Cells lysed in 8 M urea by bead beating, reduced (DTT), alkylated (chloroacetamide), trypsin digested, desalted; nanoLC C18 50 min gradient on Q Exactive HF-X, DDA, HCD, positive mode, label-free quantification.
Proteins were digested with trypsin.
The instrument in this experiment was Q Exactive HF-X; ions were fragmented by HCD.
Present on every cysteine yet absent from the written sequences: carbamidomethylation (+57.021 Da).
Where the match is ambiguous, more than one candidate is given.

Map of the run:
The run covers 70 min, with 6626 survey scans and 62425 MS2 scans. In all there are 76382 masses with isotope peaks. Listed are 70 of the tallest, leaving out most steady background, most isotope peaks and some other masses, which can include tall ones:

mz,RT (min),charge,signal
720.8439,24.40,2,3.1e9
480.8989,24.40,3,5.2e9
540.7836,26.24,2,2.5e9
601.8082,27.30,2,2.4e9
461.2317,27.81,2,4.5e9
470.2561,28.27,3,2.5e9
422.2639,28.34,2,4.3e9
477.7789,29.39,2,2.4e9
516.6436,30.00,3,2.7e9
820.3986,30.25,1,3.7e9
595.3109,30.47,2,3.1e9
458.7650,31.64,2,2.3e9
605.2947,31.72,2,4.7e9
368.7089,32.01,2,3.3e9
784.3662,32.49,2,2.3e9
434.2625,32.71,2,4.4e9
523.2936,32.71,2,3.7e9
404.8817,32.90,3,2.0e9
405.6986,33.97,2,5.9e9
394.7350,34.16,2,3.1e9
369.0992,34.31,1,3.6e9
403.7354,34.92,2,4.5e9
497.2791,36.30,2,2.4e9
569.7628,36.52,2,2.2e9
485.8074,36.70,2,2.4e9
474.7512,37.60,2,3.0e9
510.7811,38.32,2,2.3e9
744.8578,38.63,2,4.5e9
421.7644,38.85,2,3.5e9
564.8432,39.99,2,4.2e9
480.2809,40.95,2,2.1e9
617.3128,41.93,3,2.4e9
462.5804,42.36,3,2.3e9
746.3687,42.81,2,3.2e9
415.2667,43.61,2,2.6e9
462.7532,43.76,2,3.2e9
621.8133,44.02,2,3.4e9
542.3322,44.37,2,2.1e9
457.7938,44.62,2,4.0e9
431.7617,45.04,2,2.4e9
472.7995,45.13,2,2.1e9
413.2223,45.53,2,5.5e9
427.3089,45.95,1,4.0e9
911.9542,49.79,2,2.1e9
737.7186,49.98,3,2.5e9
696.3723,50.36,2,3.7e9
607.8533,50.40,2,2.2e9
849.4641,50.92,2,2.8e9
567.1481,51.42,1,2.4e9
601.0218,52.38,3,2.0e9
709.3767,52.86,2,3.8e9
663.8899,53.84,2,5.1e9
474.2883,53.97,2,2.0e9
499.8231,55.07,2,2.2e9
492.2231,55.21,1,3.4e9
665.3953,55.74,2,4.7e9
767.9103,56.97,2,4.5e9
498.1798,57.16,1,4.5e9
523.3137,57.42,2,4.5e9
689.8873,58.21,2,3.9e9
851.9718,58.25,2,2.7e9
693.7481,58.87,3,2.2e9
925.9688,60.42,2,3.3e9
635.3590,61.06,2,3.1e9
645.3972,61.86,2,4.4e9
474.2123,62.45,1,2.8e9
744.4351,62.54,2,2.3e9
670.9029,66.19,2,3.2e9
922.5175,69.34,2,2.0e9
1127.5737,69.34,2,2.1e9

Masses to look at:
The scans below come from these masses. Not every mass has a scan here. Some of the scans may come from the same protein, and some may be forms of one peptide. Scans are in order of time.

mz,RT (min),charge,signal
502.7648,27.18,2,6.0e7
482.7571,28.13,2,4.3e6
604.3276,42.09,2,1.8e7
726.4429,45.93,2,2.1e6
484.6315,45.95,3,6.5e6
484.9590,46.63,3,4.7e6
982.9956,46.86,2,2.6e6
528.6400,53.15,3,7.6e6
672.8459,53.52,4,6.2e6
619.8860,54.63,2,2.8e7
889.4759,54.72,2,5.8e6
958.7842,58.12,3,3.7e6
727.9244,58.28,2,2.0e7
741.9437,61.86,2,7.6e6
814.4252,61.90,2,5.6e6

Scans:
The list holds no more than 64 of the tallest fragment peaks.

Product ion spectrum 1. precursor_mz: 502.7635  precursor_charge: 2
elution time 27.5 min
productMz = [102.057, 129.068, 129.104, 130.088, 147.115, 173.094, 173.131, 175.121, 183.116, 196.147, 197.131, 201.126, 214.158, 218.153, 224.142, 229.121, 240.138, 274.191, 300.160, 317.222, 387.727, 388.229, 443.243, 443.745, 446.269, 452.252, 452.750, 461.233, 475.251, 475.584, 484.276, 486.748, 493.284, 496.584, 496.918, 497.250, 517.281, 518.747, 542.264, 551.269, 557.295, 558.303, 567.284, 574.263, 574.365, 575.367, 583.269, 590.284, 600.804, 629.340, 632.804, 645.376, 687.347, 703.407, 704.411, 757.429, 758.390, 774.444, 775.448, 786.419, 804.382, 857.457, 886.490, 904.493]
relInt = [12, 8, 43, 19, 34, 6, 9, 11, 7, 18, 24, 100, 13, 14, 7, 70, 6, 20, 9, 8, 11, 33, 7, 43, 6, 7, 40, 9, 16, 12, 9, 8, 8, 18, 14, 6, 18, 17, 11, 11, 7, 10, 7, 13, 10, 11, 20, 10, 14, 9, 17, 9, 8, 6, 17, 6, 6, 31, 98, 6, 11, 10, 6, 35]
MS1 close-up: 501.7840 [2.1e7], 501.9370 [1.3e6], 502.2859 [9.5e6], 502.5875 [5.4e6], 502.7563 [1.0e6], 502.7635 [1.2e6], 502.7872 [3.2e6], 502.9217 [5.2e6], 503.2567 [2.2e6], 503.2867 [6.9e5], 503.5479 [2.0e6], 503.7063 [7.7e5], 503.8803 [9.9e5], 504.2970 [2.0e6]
Leading candidate: no peptide assigned

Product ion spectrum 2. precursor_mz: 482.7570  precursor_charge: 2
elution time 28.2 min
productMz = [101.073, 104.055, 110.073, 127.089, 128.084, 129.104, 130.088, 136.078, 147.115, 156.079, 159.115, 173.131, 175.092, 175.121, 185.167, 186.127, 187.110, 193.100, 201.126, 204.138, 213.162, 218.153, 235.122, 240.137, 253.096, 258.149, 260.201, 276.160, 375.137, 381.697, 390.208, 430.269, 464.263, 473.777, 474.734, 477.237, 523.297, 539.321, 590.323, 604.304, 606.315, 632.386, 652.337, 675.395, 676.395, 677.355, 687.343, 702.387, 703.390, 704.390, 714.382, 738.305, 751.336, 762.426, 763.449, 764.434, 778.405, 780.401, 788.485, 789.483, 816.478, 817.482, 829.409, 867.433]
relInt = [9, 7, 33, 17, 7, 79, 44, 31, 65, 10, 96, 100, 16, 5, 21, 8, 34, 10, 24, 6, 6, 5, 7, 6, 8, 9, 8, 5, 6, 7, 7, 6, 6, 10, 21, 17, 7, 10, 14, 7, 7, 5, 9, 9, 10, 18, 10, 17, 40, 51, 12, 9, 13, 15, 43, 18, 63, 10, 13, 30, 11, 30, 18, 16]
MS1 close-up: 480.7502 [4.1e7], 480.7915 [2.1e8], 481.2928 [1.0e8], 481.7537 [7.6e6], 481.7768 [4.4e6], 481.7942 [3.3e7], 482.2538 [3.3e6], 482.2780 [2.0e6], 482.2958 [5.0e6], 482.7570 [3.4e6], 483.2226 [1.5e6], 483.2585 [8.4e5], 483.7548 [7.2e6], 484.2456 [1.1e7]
Leading candidate: SVTSLSGGEK
Confidence: high, 99%
Competing matches: n/a
Source protein: ABC-F family ATP-binding cassette domain-containing protein (RAK27_09130, A0AAW9JU80)
Assignments:
129.104 y1-H2O
130.088 y1-NH3
147.115 y1
159.115 a2
187.110 b2
258.149 y2-H2O
276.160 y2
390.208 y4
477.237 y5
590.323 y6
677.355 y7
778.405 y8
Probably mixed in: VSQETGFAK, charge 2, m/z 483.75; its peaks: y2 218.153, y5 523.297, y6 652.337, y7 780.401, y8 867.433

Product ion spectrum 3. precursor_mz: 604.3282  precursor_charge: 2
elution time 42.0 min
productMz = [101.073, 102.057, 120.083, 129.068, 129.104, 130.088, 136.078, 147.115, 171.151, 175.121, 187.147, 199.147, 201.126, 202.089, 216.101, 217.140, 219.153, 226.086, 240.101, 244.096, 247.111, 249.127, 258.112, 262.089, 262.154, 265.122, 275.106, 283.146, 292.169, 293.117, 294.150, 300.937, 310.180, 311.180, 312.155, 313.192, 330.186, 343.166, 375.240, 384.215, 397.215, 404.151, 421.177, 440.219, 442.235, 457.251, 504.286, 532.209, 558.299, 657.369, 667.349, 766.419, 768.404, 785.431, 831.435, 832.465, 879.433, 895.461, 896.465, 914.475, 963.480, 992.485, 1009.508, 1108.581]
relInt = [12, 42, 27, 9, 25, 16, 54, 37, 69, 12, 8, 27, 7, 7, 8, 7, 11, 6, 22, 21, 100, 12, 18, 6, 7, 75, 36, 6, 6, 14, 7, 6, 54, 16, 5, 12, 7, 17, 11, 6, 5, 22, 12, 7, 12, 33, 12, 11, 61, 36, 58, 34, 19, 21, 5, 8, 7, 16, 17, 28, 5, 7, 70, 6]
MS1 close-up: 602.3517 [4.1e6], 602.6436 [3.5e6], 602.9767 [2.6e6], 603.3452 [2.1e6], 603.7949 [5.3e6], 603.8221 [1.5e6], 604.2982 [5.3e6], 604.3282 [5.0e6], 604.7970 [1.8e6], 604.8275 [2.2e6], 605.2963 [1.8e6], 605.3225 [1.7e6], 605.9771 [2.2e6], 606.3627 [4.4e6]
Leading candidate: VVNEVYELSR
Confidence: high, 99%
Competing matches: n/a
Source protein: ABC-F family ATP-binding cassette domain-containing protein (RAK27_09130, A0AAW9JU80)
Assignments:
102.057 immonium E
136.078 immonium Y
171.151 a2
175.121 y1
199.147 b2
262.154 y2
313.192 b3
343.166 internal-VNE
375.240 y3
442.235 b4
504.286 y4
667.349 y5
766.419 y6
895.461 y7
896.465 y7 M+1
992.485 y8-NH3
1009.508 y8
1108.581 y9

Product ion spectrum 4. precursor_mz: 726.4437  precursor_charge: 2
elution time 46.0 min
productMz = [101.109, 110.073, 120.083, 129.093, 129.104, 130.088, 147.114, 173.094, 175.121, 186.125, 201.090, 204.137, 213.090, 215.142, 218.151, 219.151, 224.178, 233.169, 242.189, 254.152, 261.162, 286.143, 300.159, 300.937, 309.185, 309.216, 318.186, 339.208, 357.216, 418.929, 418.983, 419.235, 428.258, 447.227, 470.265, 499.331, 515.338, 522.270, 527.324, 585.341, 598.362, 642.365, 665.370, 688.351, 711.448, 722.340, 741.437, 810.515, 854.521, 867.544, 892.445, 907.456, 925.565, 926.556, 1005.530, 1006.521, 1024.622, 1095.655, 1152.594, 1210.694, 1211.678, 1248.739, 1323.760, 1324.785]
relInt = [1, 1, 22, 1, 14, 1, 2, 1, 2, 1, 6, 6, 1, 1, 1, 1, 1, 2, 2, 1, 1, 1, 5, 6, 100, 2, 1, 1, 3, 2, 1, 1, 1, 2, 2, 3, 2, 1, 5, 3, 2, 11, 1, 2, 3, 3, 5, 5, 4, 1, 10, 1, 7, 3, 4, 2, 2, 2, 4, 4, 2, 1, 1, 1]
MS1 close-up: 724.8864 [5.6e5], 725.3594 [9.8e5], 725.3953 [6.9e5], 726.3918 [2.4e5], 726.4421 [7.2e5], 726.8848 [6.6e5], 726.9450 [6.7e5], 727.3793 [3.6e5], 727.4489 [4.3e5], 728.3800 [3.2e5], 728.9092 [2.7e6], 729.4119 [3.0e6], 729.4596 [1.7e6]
Leading candidate: KLDAVALVGPNGIGK
Confidence: high, 99%
Competing matches: n/a
Source protein: ABC-F family ATP-binding cassette domain-containing protein (RAK27_09130, A0AAW9JU80)
Assignments:
101.109 a1
129.104 y1-H2O
130.088 y1-NH3
147.114 y1
186.125 y2-H2O
204.137 y2
224.178 b2-H2O
242.189 b2
254.152 internal-VGP
286.143 internal-DAV
300.159 internal-LDA
339.208 b3-H2O
357.216 b3
428.258 b4
499.331 a5
527.324 b5
585.341 y6
598.362 b6
642.365 y7
711.448 b7
741.437 y8
810.515 b8
854.521 y9
867.544 b9
925.565 y10
1024.622 y11
1095.655 y12
1210.694 y13
1248.739 b13
1323.760 y14

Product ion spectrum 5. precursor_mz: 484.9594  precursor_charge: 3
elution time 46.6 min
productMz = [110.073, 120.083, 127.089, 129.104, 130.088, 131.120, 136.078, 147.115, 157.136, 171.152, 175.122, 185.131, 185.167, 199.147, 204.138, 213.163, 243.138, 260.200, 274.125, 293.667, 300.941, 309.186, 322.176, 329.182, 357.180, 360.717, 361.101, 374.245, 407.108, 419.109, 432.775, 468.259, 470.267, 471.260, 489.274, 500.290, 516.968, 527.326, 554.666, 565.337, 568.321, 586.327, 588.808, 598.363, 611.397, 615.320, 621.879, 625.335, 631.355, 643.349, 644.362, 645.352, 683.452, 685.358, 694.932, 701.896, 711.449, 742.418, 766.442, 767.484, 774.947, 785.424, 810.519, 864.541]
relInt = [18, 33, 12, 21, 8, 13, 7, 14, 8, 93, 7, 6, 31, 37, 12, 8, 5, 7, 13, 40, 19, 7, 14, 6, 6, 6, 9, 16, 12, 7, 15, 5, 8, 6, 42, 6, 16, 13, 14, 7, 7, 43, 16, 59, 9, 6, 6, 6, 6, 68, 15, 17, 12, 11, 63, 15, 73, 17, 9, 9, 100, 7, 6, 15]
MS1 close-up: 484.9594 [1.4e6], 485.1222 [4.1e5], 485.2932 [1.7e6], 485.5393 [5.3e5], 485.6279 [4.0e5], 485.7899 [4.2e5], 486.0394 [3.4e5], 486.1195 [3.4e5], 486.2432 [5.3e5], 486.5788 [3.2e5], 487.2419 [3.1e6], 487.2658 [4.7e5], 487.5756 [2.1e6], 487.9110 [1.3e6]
Compared with scan 4, this peptide measures about 0.98 Da heavier. The peaks in common include that scan's b5, b6, b7, b8, y1 and y2. Moved by the same mass: scan 4's y6 to 586.327, y7 to 643.349, y8 to 742.418.
Leading candidate: KLDAVALVGPN(+0.98)GIGK
Confidence: high, 99%
Competing matches: n/a
Source protein: ABC-F family ATP-binding cassette domain-containing protein (RAK27_09130, A0AAW9JU80)
Assignments:
129.104 y1-H2O
130.088 y1-NH3
147.115 y1
204.138 y2
293.667 y6 2+
322.176 y7 2+
357.180 internal-DAVA
374.245 y4
489.274 y5
527.326 b5
586.327 y6
598.363 b6
643.349 y7
683.452 a7
711.449 b7
742.418 y8
810.519 b8

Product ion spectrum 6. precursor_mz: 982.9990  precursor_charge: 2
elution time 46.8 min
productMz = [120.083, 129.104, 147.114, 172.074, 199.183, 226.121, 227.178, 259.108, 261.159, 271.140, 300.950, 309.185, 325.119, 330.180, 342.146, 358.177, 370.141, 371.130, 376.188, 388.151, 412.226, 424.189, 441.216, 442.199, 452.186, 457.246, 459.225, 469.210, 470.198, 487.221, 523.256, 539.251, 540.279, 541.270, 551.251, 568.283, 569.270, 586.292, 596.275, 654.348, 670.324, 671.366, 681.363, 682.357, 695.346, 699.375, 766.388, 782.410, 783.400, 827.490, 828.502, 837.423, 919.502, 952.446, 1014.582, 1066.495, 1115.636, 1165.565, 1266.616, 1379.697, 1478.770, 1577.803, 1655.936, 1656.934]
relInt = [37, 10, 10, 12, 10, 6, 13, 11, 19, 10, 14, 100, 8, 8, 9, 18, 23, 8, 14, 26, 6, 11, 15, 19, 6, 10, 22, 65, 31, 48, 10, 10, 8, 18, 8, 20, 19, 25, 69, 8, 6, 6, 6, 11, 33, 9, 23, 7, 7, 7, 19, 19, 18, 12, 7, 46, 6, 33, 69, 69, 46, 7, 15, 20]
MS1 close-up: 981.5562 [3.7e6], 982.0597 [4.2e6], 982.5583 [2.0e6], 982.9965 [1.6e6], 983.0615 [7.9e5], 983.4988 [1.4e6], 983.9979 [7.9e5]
Leading candidate: ESGNVVLTVNDAAVGYDNK
Confidence: high, 99%
Competing matches: n/a
Source protein: ABC-F family ATP-binding cassette domain-containing protein (RAK27_09130, A0AAW9JU80)
Assignments:
129.104 y1-H2O
147.114 y1
172.074 internal-GN
259.108 internal-SGN
261.159 y2
358.177 y3-H2O
370.141 b4-H2O
376.188 y3
388.151 b4
459.225 a5
469.210 b5-H2O
470.198 b5-NH3
487.221 b5
539.251 y4
568.283 b6-H2O
569.270 b6-NH3
586.292 b6
596.275 y5
681.363 b7-H2O
682.357 b7-NH3
695.346 y6
699.375 b7
766.388 y7
782.410 b8-H2O
783.400 b8-NH3
837.423 y8
952.446 y9
1066.495 y10
1165.565 y11
1266.616 y12
1379.697 y13
1478.770 y14

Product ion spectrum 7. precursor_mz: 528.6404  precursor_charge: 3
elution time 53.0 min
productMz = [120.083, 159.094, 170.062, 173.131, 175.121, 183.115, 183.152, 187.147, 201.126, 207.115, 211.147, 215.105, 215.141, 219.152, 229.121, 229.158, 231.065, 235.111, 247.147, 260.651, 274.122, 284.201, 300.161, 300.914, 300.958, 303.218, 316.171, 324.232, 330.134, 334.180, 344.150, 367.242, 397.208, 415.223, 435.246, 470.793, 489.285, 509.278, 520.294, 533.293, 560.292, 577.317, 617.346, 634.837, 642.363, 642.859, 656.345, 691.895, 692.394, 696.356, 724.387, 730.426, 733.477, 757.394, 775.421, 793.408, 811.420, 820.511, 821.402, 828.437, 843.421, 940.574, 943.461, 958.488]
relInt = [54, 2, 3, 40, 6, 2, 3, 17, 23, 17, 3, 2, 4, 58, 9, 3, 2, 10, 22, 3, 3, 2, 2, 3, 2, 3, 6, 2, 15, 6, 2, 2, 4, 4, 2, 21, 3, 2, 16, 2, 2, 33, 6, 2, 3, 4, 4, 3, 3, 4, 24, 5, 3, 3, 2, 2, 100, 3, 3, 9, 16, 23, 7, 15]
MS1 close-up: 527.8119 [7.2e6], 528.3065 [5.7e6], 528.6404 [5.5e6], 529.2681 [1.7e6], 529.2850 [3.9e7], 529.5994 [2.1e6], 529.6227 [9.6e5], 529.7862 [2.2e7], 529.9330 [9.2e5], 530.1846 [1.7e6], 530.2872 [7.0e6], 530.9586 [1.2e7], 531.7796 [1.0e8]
Leading candidate: SLVDDIPLIQGEKR at M+1
Confidence: high, 99%
Competing matches: n/a
Source protein: ABC-F family ATP-binding cassette domain-containing protein (RAK27_09130, A0AAW9JU80)
Assignments:
173.131 a2
175.121 y1
183.115 b2-H2O
201.126 b2
303.218 y2
415.223 b4
470.793 y8 2+
489.285 y4
617.346 y5
642.363 y11 2+
642.859 y11 2+ M+1
691.895 y12 2+
692.394 y12 2+ M+1
730.426 y6
940.574 y8

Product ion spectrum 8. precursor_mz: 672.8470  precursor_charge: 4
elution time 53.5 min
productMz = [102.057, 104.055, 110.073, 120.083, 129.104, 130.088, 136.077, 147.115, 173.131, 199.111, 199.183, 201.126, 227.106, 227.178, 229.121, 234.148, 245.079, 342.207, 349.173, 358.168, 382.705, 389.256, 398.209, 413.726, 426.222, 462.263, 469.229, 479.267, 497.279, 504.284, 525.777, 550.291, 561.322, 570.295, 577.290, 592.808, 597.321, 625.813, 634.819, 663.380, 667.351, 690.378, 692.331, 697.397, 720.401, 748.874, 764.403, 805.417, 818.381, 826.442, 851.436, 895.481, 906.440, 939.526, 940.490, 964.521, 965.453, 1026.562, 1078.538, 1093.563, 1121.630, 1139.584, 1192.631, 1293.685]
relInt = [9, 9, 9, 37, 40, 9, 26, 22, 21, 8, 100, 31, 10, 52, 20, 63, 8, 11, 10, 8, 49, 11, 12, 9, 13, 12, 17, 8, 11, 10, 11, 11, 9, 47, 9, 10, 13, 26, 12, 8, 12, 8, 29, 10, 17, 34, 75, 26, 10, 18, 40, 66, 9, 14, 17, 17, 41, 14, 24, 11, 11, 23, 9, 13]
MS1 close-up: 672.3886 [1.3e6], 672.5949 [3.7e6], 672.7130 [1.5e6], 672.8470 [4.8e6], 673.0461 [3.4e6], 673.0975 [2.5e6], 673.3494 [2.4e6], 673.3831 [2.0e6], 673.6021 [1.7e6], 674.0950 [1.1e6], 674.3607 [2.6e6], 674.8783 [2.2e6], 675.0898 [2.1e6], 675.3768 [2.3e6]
Leading candidate: LSMEKDNFLILDEPTNHLDIDSK at M+1
Confidence: high, 99%
Competing matches: n/a
Source protein: ABC-F family ATP-binding cassette domain-containing protein (RAK27_09130, A0AAW9JU80)
Assignments:
102.057 immonium E
104.055 immonium M
110.073 immonium H
120.083 immonium F
129.104 y1-H2O
130.088 y1-NH3
147.115 y1
173.131 a2
201.126 b2
234.148 y2
342.207 internal-ILD
349.173 y3
358.168 internal-LDE
462.263 y4
479.267 internal-HLDI
570.295 y10 2+
577.290 y5
625.813 y11-H2O 2+
634.819 y11 2+
690.378 y6
692.331 y12 2+
748.874 y13 2+
805.417 y14 2+
818.381 b7
965.453 b8
1078.538 b9
1139.584 y10

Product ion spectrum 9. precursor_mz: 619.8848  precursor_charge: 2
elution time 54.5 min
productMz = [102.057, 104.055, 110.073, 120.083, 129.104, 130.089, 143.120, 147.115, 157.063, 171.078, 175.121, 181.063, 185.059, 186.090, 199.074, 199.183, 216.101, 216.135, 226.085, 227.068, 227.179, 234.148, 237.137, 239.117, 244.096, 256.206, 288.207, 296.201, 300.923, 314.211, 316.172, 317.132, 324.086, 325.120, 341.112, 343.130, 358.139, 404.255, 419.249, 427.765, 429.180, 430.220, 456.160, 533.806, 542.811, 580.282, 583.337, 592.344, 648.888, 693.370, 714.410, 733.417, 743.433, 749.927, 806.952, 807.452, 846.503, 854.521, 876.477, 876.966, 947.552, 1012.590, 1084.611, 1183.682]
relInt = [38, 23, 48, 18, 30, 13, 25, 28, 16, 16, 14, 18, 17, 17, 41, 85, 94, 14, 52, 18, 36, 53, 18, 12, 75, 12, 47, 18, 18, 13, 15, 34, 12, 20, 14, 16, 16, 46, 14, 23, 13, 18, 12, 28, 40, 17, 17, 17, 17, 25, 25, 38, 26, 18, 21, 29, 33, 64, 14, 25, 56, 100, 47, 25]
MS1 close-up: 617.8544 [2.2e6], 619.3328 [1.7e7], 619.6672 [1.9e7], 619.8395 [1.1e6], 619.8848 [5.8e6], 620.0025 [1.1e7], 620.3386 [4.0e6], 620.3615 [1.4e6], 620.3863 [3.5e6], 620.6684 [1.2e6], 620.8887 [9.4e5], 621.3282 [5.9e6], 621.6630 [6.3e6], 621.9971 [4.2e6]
Leading candidate: IISAPIQLDIR
Confidence: high, 99%
Competing matches: n/a
Source protein: ABC-F family ATP-binding cassette domain-containing protein (RAK27_09130, A0AAW9JU80)
Assignments:
175.121 y1
199.183 a2
227.179 b2
288.207 y2
296.201 b3-H2O
314.211 b3
419.249 y7-NH3 2+
427.765 y7 2+
854.521 y7
1012.590 y9
Probably mixed in: NENAMIVHTLITDGLSK, charge 3, m/z 619.33; its peaks: y1 147.115, y2 234.148, b2 244.096, b3 358.139, y4 404.255, b4 429.180, y7 733.417, y8 846.503, y9 947.552, y10 1084.611, y11 1183.682

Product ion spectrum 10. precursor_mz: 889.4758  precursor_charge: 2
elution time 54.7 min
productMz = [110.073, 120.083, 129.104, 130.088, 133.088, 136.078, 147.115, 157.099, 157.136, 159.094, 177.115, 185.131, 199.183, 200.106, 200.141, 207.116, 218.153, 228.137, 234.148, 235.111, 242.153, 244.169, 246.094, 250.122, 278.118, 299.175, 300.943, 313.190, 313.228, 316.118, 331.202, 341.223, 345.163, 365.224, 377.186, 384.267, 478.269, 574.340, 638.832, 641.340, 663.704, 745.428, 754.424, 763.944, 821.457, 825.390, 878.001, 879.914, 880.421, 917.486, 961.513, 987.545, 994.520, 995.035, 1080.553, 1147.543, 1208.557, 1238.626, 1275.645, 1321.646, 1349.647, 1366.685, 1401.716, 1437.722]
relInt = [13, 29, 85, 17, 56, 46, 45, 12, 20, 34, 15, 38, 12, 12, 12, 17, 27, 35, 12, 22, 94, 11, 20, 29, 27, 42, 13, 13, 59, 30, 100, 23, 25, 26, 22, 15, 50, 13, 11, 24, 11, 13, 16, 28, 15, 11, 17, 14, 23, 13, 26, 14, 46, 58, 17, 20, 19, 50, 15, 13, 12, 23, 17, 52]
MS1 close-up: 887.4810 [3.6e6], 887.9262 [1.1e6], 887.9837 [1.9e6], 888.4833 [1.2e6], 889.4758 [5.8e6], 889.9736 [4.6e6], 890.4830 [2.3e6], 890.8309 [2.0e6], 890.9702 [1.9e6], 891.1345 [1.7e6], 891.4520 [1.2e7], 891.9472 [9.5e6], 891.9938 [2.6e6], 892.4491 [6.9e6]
Leading candidate: IAGVAQGTYYLYFPSK
Confidence: high, 99%
Competing matches: n/a
Source protein: TetR family transcriptional regulator (RAK27_02845, A0AAW9K5I6)
Assignments:
120.083 immonium F
129.104 y1-H2O
130.088 y1-NH3
136.078 immonium Y
147.115 y1
157.136 a2
185.131 b2
228.137 internal-AGV
234.148 y2
242.153 b3
299.175 internal-VAQ
313.190 y3-H2O
313.228 a4
331.202 y3
341.223 b4
478.269 y4
641.340 y5
754.424 y6
917.486 y7
1080.553 y8
1238.626 y10
1349.647 y11-NH3
1366.685 y11
1437.722 y12

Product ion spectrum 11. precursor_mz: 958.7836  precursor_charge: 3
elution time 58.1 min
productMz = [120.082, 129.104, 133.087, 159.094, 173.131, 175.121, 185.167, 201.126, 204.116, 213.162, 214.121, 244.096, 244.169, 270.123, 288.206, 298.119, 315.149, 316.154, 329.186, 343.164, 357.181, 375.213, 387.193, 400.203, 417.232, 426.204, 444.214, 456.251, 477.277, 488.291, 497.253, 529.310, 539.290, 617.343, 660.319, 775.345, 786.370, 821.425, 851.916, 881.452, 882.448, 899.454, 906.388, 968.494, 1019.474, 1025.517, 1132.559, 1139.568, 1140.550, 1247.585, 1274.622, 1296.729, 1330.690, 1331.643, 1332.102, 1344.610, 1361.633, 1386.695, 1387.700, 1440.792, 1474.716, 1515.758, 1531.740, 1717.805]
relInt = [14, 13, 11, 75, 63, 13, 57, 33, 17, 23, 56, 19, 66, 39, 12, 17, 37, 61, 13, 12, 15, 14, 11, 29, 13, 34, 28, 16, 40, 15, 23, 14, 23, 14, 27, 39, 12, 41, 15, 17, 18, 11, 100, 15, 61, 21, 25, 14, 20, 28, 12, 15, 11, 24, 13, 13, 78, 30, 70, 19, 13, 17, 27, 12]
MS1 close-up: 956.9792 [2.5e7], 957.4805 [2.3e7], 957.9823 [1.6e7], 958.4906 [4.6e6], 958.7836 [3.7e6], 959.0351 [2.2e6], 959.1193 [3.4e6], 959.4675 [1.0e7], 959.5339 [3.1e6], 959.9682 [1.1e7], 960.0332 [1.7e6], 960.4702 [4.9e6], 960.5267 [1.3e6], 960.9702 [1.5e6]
Leading candidate: VLDDYDQLQHDFSSANGFGFEAEIR at M+1
Confidence: medium, 70%
Competing matches: VLDDYDQLQHDFSSAN(+0.98)GFGFEAEIR, very low, 10%; something else, very low, 20%
Source protein: ABC-F family ATP-binding cassette domain-containing protein (RAK27_09130, A0AAW9JU80), if the peptide is right
Assignments for the leading candidate:
120.082 immonium F
175.121 y1
185.167 a2
213.162 b2
288.206 y2
488.291 y4
821.425 y7
968.494 y8
1025.517 y9
1139.568 y10
1531.740 y14

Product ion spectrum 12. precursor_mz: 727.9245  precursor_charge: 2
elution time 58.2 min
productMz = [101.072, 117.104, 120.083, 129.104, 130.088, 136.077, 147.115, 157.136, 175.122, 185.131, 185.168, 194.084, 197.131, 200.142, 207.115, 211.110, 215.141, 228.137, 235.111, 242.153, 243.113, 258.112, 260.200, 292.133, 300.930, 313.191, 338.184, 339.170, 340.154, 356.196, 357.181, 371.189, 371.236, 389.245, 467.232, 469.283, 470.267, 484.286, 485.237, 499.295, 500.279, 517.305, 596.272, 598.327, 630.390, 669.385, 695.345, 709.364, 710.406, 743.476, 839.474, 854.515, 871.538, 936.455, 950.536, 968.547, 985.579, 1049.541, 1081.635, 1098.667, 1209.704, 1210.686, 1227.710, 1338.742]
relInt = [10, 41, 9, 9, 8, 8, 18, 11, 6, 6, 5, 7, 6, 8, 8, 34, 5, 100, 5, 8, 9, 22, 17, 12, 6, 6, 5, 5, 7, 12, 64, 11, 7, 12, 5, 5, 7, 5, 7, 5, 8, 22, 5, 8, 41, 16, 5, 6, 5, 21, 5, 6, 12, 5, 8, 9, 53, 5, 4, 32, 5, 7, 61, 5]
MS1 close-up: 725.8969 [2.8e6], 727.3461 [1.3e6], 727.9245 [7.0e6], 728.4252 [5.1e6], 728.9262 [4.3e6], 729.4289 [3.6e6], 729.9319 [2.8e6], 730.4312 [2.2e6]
Leading candidate: VQEINQILQELK
Confidence: high, 99%
Competing matches: n/a
Source protein: ABC-F family ATP-binding cassette domain-containing protein (RAK27_09130, A0AAW9JU80)
Assignments:
101.072 immonium Q
129.104 y1-H2O
130.088 y1-NH3
147.115 y1
200.142 a2
211.110 b2-NH3
228.137 b2
242.153 internal-QI
243.113 internal-NQ
258.112 internal-QE
260.200 y2
339.170 b3-H2O
340.154 b3-NH3
356.196 internal-INQ
357.181 b3
371.236 y3-H2O
389.245 y3
469.283 internal-INQI
470.267 b4
484.286 y8-H2O 2+
499.295 y4-H2O
500.279 y4-NH3
517.305 y4
630.390 y5
669.385 y11-H2O 2+
695.345 b6-NH3
743.476 y6
854.515 y7-NH3
871.538 y7
968.547 y8-NH3
985.579 y8
1081.635 y9-NH3
1098.667 y9
1209.704 y10-H2O
1210.686 y10-NH3
1227.710 y10
1338.742 y11-NH3

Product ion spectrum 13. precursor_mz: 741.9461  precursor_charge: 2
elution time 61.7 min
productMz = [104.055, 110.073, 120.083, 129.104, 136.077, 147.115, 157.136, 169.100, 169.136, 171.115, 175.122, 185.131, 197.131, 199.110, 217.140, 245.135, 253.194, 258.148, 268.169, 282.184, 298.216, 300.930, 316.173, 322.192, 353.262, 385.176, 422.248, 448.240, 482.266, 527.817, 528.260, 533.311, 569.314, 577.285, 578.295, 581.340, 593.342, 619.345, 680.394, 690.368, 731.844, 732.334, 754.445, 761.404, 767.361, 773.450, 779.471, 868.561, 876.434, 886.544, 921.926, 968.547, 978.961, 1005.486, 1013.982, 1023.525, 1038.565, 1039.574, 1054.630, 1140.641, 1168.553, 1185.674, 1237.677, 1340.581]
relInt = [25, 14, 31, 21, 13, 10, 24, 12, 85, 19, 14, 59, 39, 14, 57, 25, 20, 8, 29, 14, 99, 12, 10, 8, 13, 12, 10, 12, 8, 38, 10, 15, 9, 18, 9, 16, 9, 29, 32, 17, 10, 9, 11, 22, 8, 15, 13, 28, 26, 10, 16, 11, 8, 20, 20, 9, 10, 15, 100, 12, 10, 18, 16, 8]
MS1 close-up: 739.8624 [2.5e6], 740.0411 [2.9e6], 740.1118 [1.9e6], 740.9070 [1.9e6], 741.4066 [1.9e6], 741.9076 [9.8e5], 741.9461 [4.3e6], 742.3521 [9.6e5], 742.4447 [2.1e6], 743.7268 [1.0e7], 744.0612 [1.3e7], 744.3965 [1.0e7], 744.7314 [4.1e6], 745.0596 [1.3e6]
Leading candidate: LAIMPAIAEVVVEK
Confidence: fairly high, 90%
Competing matches: n/a
Source protein: TetR family transcriptional regulator (RAK27_02845, A0AAW9K5I6)
Assignments:
104.055 immonium M
129.104 y1-H2O
147.115 y1
157.136 a2
185.131 b2
258.148 y2-H2O
282.184 internal-PAI
298.216 b3
316.173 internal-AIM
482.266 internal-PAIAE
527.817 y10 2+
581.340 internal-PAIAEV
593.342 y11 2+
773.450 y7
886.544 y8
1054.630 y10
1185.674 y11

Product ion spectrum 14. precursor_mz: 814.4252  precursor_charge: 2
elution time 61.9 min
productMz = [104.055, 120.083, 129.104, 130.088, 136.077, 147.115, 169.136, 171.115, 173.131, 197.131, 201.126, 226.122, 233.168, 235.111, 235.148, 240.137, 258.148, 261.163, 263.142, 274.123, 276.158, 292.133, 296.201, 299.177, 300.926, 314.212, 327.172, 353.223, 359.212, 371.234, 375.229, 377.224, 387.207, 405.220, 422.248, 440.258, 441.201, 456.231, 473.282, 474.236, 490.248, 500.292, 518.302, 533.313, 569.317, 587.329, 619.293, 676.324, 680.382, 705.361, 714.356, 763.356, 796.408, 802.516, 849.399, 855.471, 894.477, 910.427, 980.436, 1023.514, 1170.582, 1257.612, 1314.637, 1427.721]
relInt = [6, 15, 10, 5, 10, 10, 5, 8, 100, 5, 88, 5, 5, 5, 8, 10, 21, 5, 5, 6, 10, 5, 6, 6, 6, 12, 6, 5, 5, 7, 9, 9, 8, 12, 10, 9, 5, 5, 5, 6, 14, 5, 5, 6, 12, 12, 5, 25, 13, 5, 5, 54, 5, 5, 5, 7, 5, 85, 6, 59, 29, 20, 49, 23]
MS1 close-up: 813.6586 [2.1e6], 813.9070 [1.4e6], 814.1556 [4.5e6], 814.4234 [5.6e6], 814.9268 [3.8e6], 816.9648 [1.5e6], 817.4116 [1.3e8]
Leading candidate: SILGSFLFSGEDVEK
Confidence: high, 99%
Competing matches: n/a
Source protein: ABC-F family ATP-binding cassette domain-containing protein (RAK27_09130, A0AAW9JU80)
Assignments:
120.083 immonium F
129.104 y1-H2O
130.088 y1-NH3
147.115 y1
171.115 internal-LG
173.131 a2
201.126 b2
233.168 internal-FL-CO
235.111 internal-SF
258.148 y2-H2O
261.163 internal-FL
274.123 internal-GSF-H2O
276.158 y2
292.133 internal-GSF
296.201 b3-H2O
314.212 b3
353.223 b4-H2O
371.234 b4
375.229 y3
405.220 internal-LGSF
440.258 b5-H2O
587.329 b6-H2O
676.324 y6
705.361 y13-H2O 2+
763.356 y7
910.427 y8
1023.514 y9
1170.582 y10
1257.612 y11
1314.637 y12
1427.721 y13

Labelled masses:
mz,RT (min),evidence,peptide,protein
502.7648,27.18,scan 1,unknown,-
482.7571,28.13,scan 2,SVTSLSGGEK,ABC-F family ATP-binding cassette domain-containing protein (A0AAW9JU80)
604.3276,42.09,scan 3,VVNEVYELSR,ABC-F family ATP-binding cassette domain-containing protein (A0AAW9JU80)
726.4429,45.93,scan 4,KLDAVALVGPNGIGK,ABC-F family ATP-binding cassette domain-containing protein (A0AAW9JU80)
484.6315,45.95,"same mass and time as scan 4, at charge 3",KLDAVALVGPNGIGK,ABC-F family ATP-binding cassette domain-containing protein (A0AAW9JU80)
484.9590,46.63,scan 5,KLDAVALVGPN(+0.98)GIGK,ABC-F family ATP-binding cassette domain-containing protein (A0AAW9JU80)
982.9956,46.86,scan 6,ESGNVVLTVNDAAVGYDNK,ABC-F family ATP-binding cassette domain-containing protein (A0AAW9JU80)
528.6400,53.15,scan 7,SLVDDIPLIQGEKR at M+1,ABC-F family ATP-binding cassette domain-containing protein (A0AAW9JU80)
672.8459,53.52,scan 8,LSMEKDNFLILDEPTNHLDIDSK at M+1,ABC-F family ATP-binding cassette domain-containing protein (A0AAW9JU80)
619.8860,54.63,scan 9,IISAPIQLDIR,ABC-F family ATP-binding cassette domain-containing protein (A0AAW9JU80)
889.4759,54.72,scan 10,IAGVAQGTYYLYFPSK,TetR family transcriptional regulator (A0AAW9K5I6)
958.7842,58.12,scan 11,VLDDYDQLQHDFSSANGFGFEAEIR at M+1 (uncertain),"ABC-F family ATP-binding cassette domain-containing protein (A0AAW9JU80), if the peptide is right"
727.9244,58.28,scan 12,VQEINQILQELK,ABC-F family ATP-binding cassette domain-containing protein (A0AAW9JU80)
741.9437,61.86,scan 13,LAIMPAIAEVVVEK,TetR family transcriptional regulator (A0AAW9K5I6)
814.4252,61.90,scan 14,SILGSFLFSGEDVEK,ABC-F family ATP-binding cassette domain-containing protein (A0AAW9JU80)

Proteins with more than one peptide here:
- Scans 2, 3, 4, 5, 6, 7, 8, 9, 12 and 14: 9 peptides of ABC-F family ATP-binding cassette domain-containing protein (RAK27_09130, A0AAW9JU80). These scans cover residues 229-238, 325-369, 375-388, 429-453, 461-483 and 620-631 of its 654 residues. Scan 11 may belong here too.
- Scans 10 and 13: 2 peptides of TetR family transcriptional regulator (RAK27_02845, A0AAW9K5I6). These scans cover residues 33-62 of its 192 residues.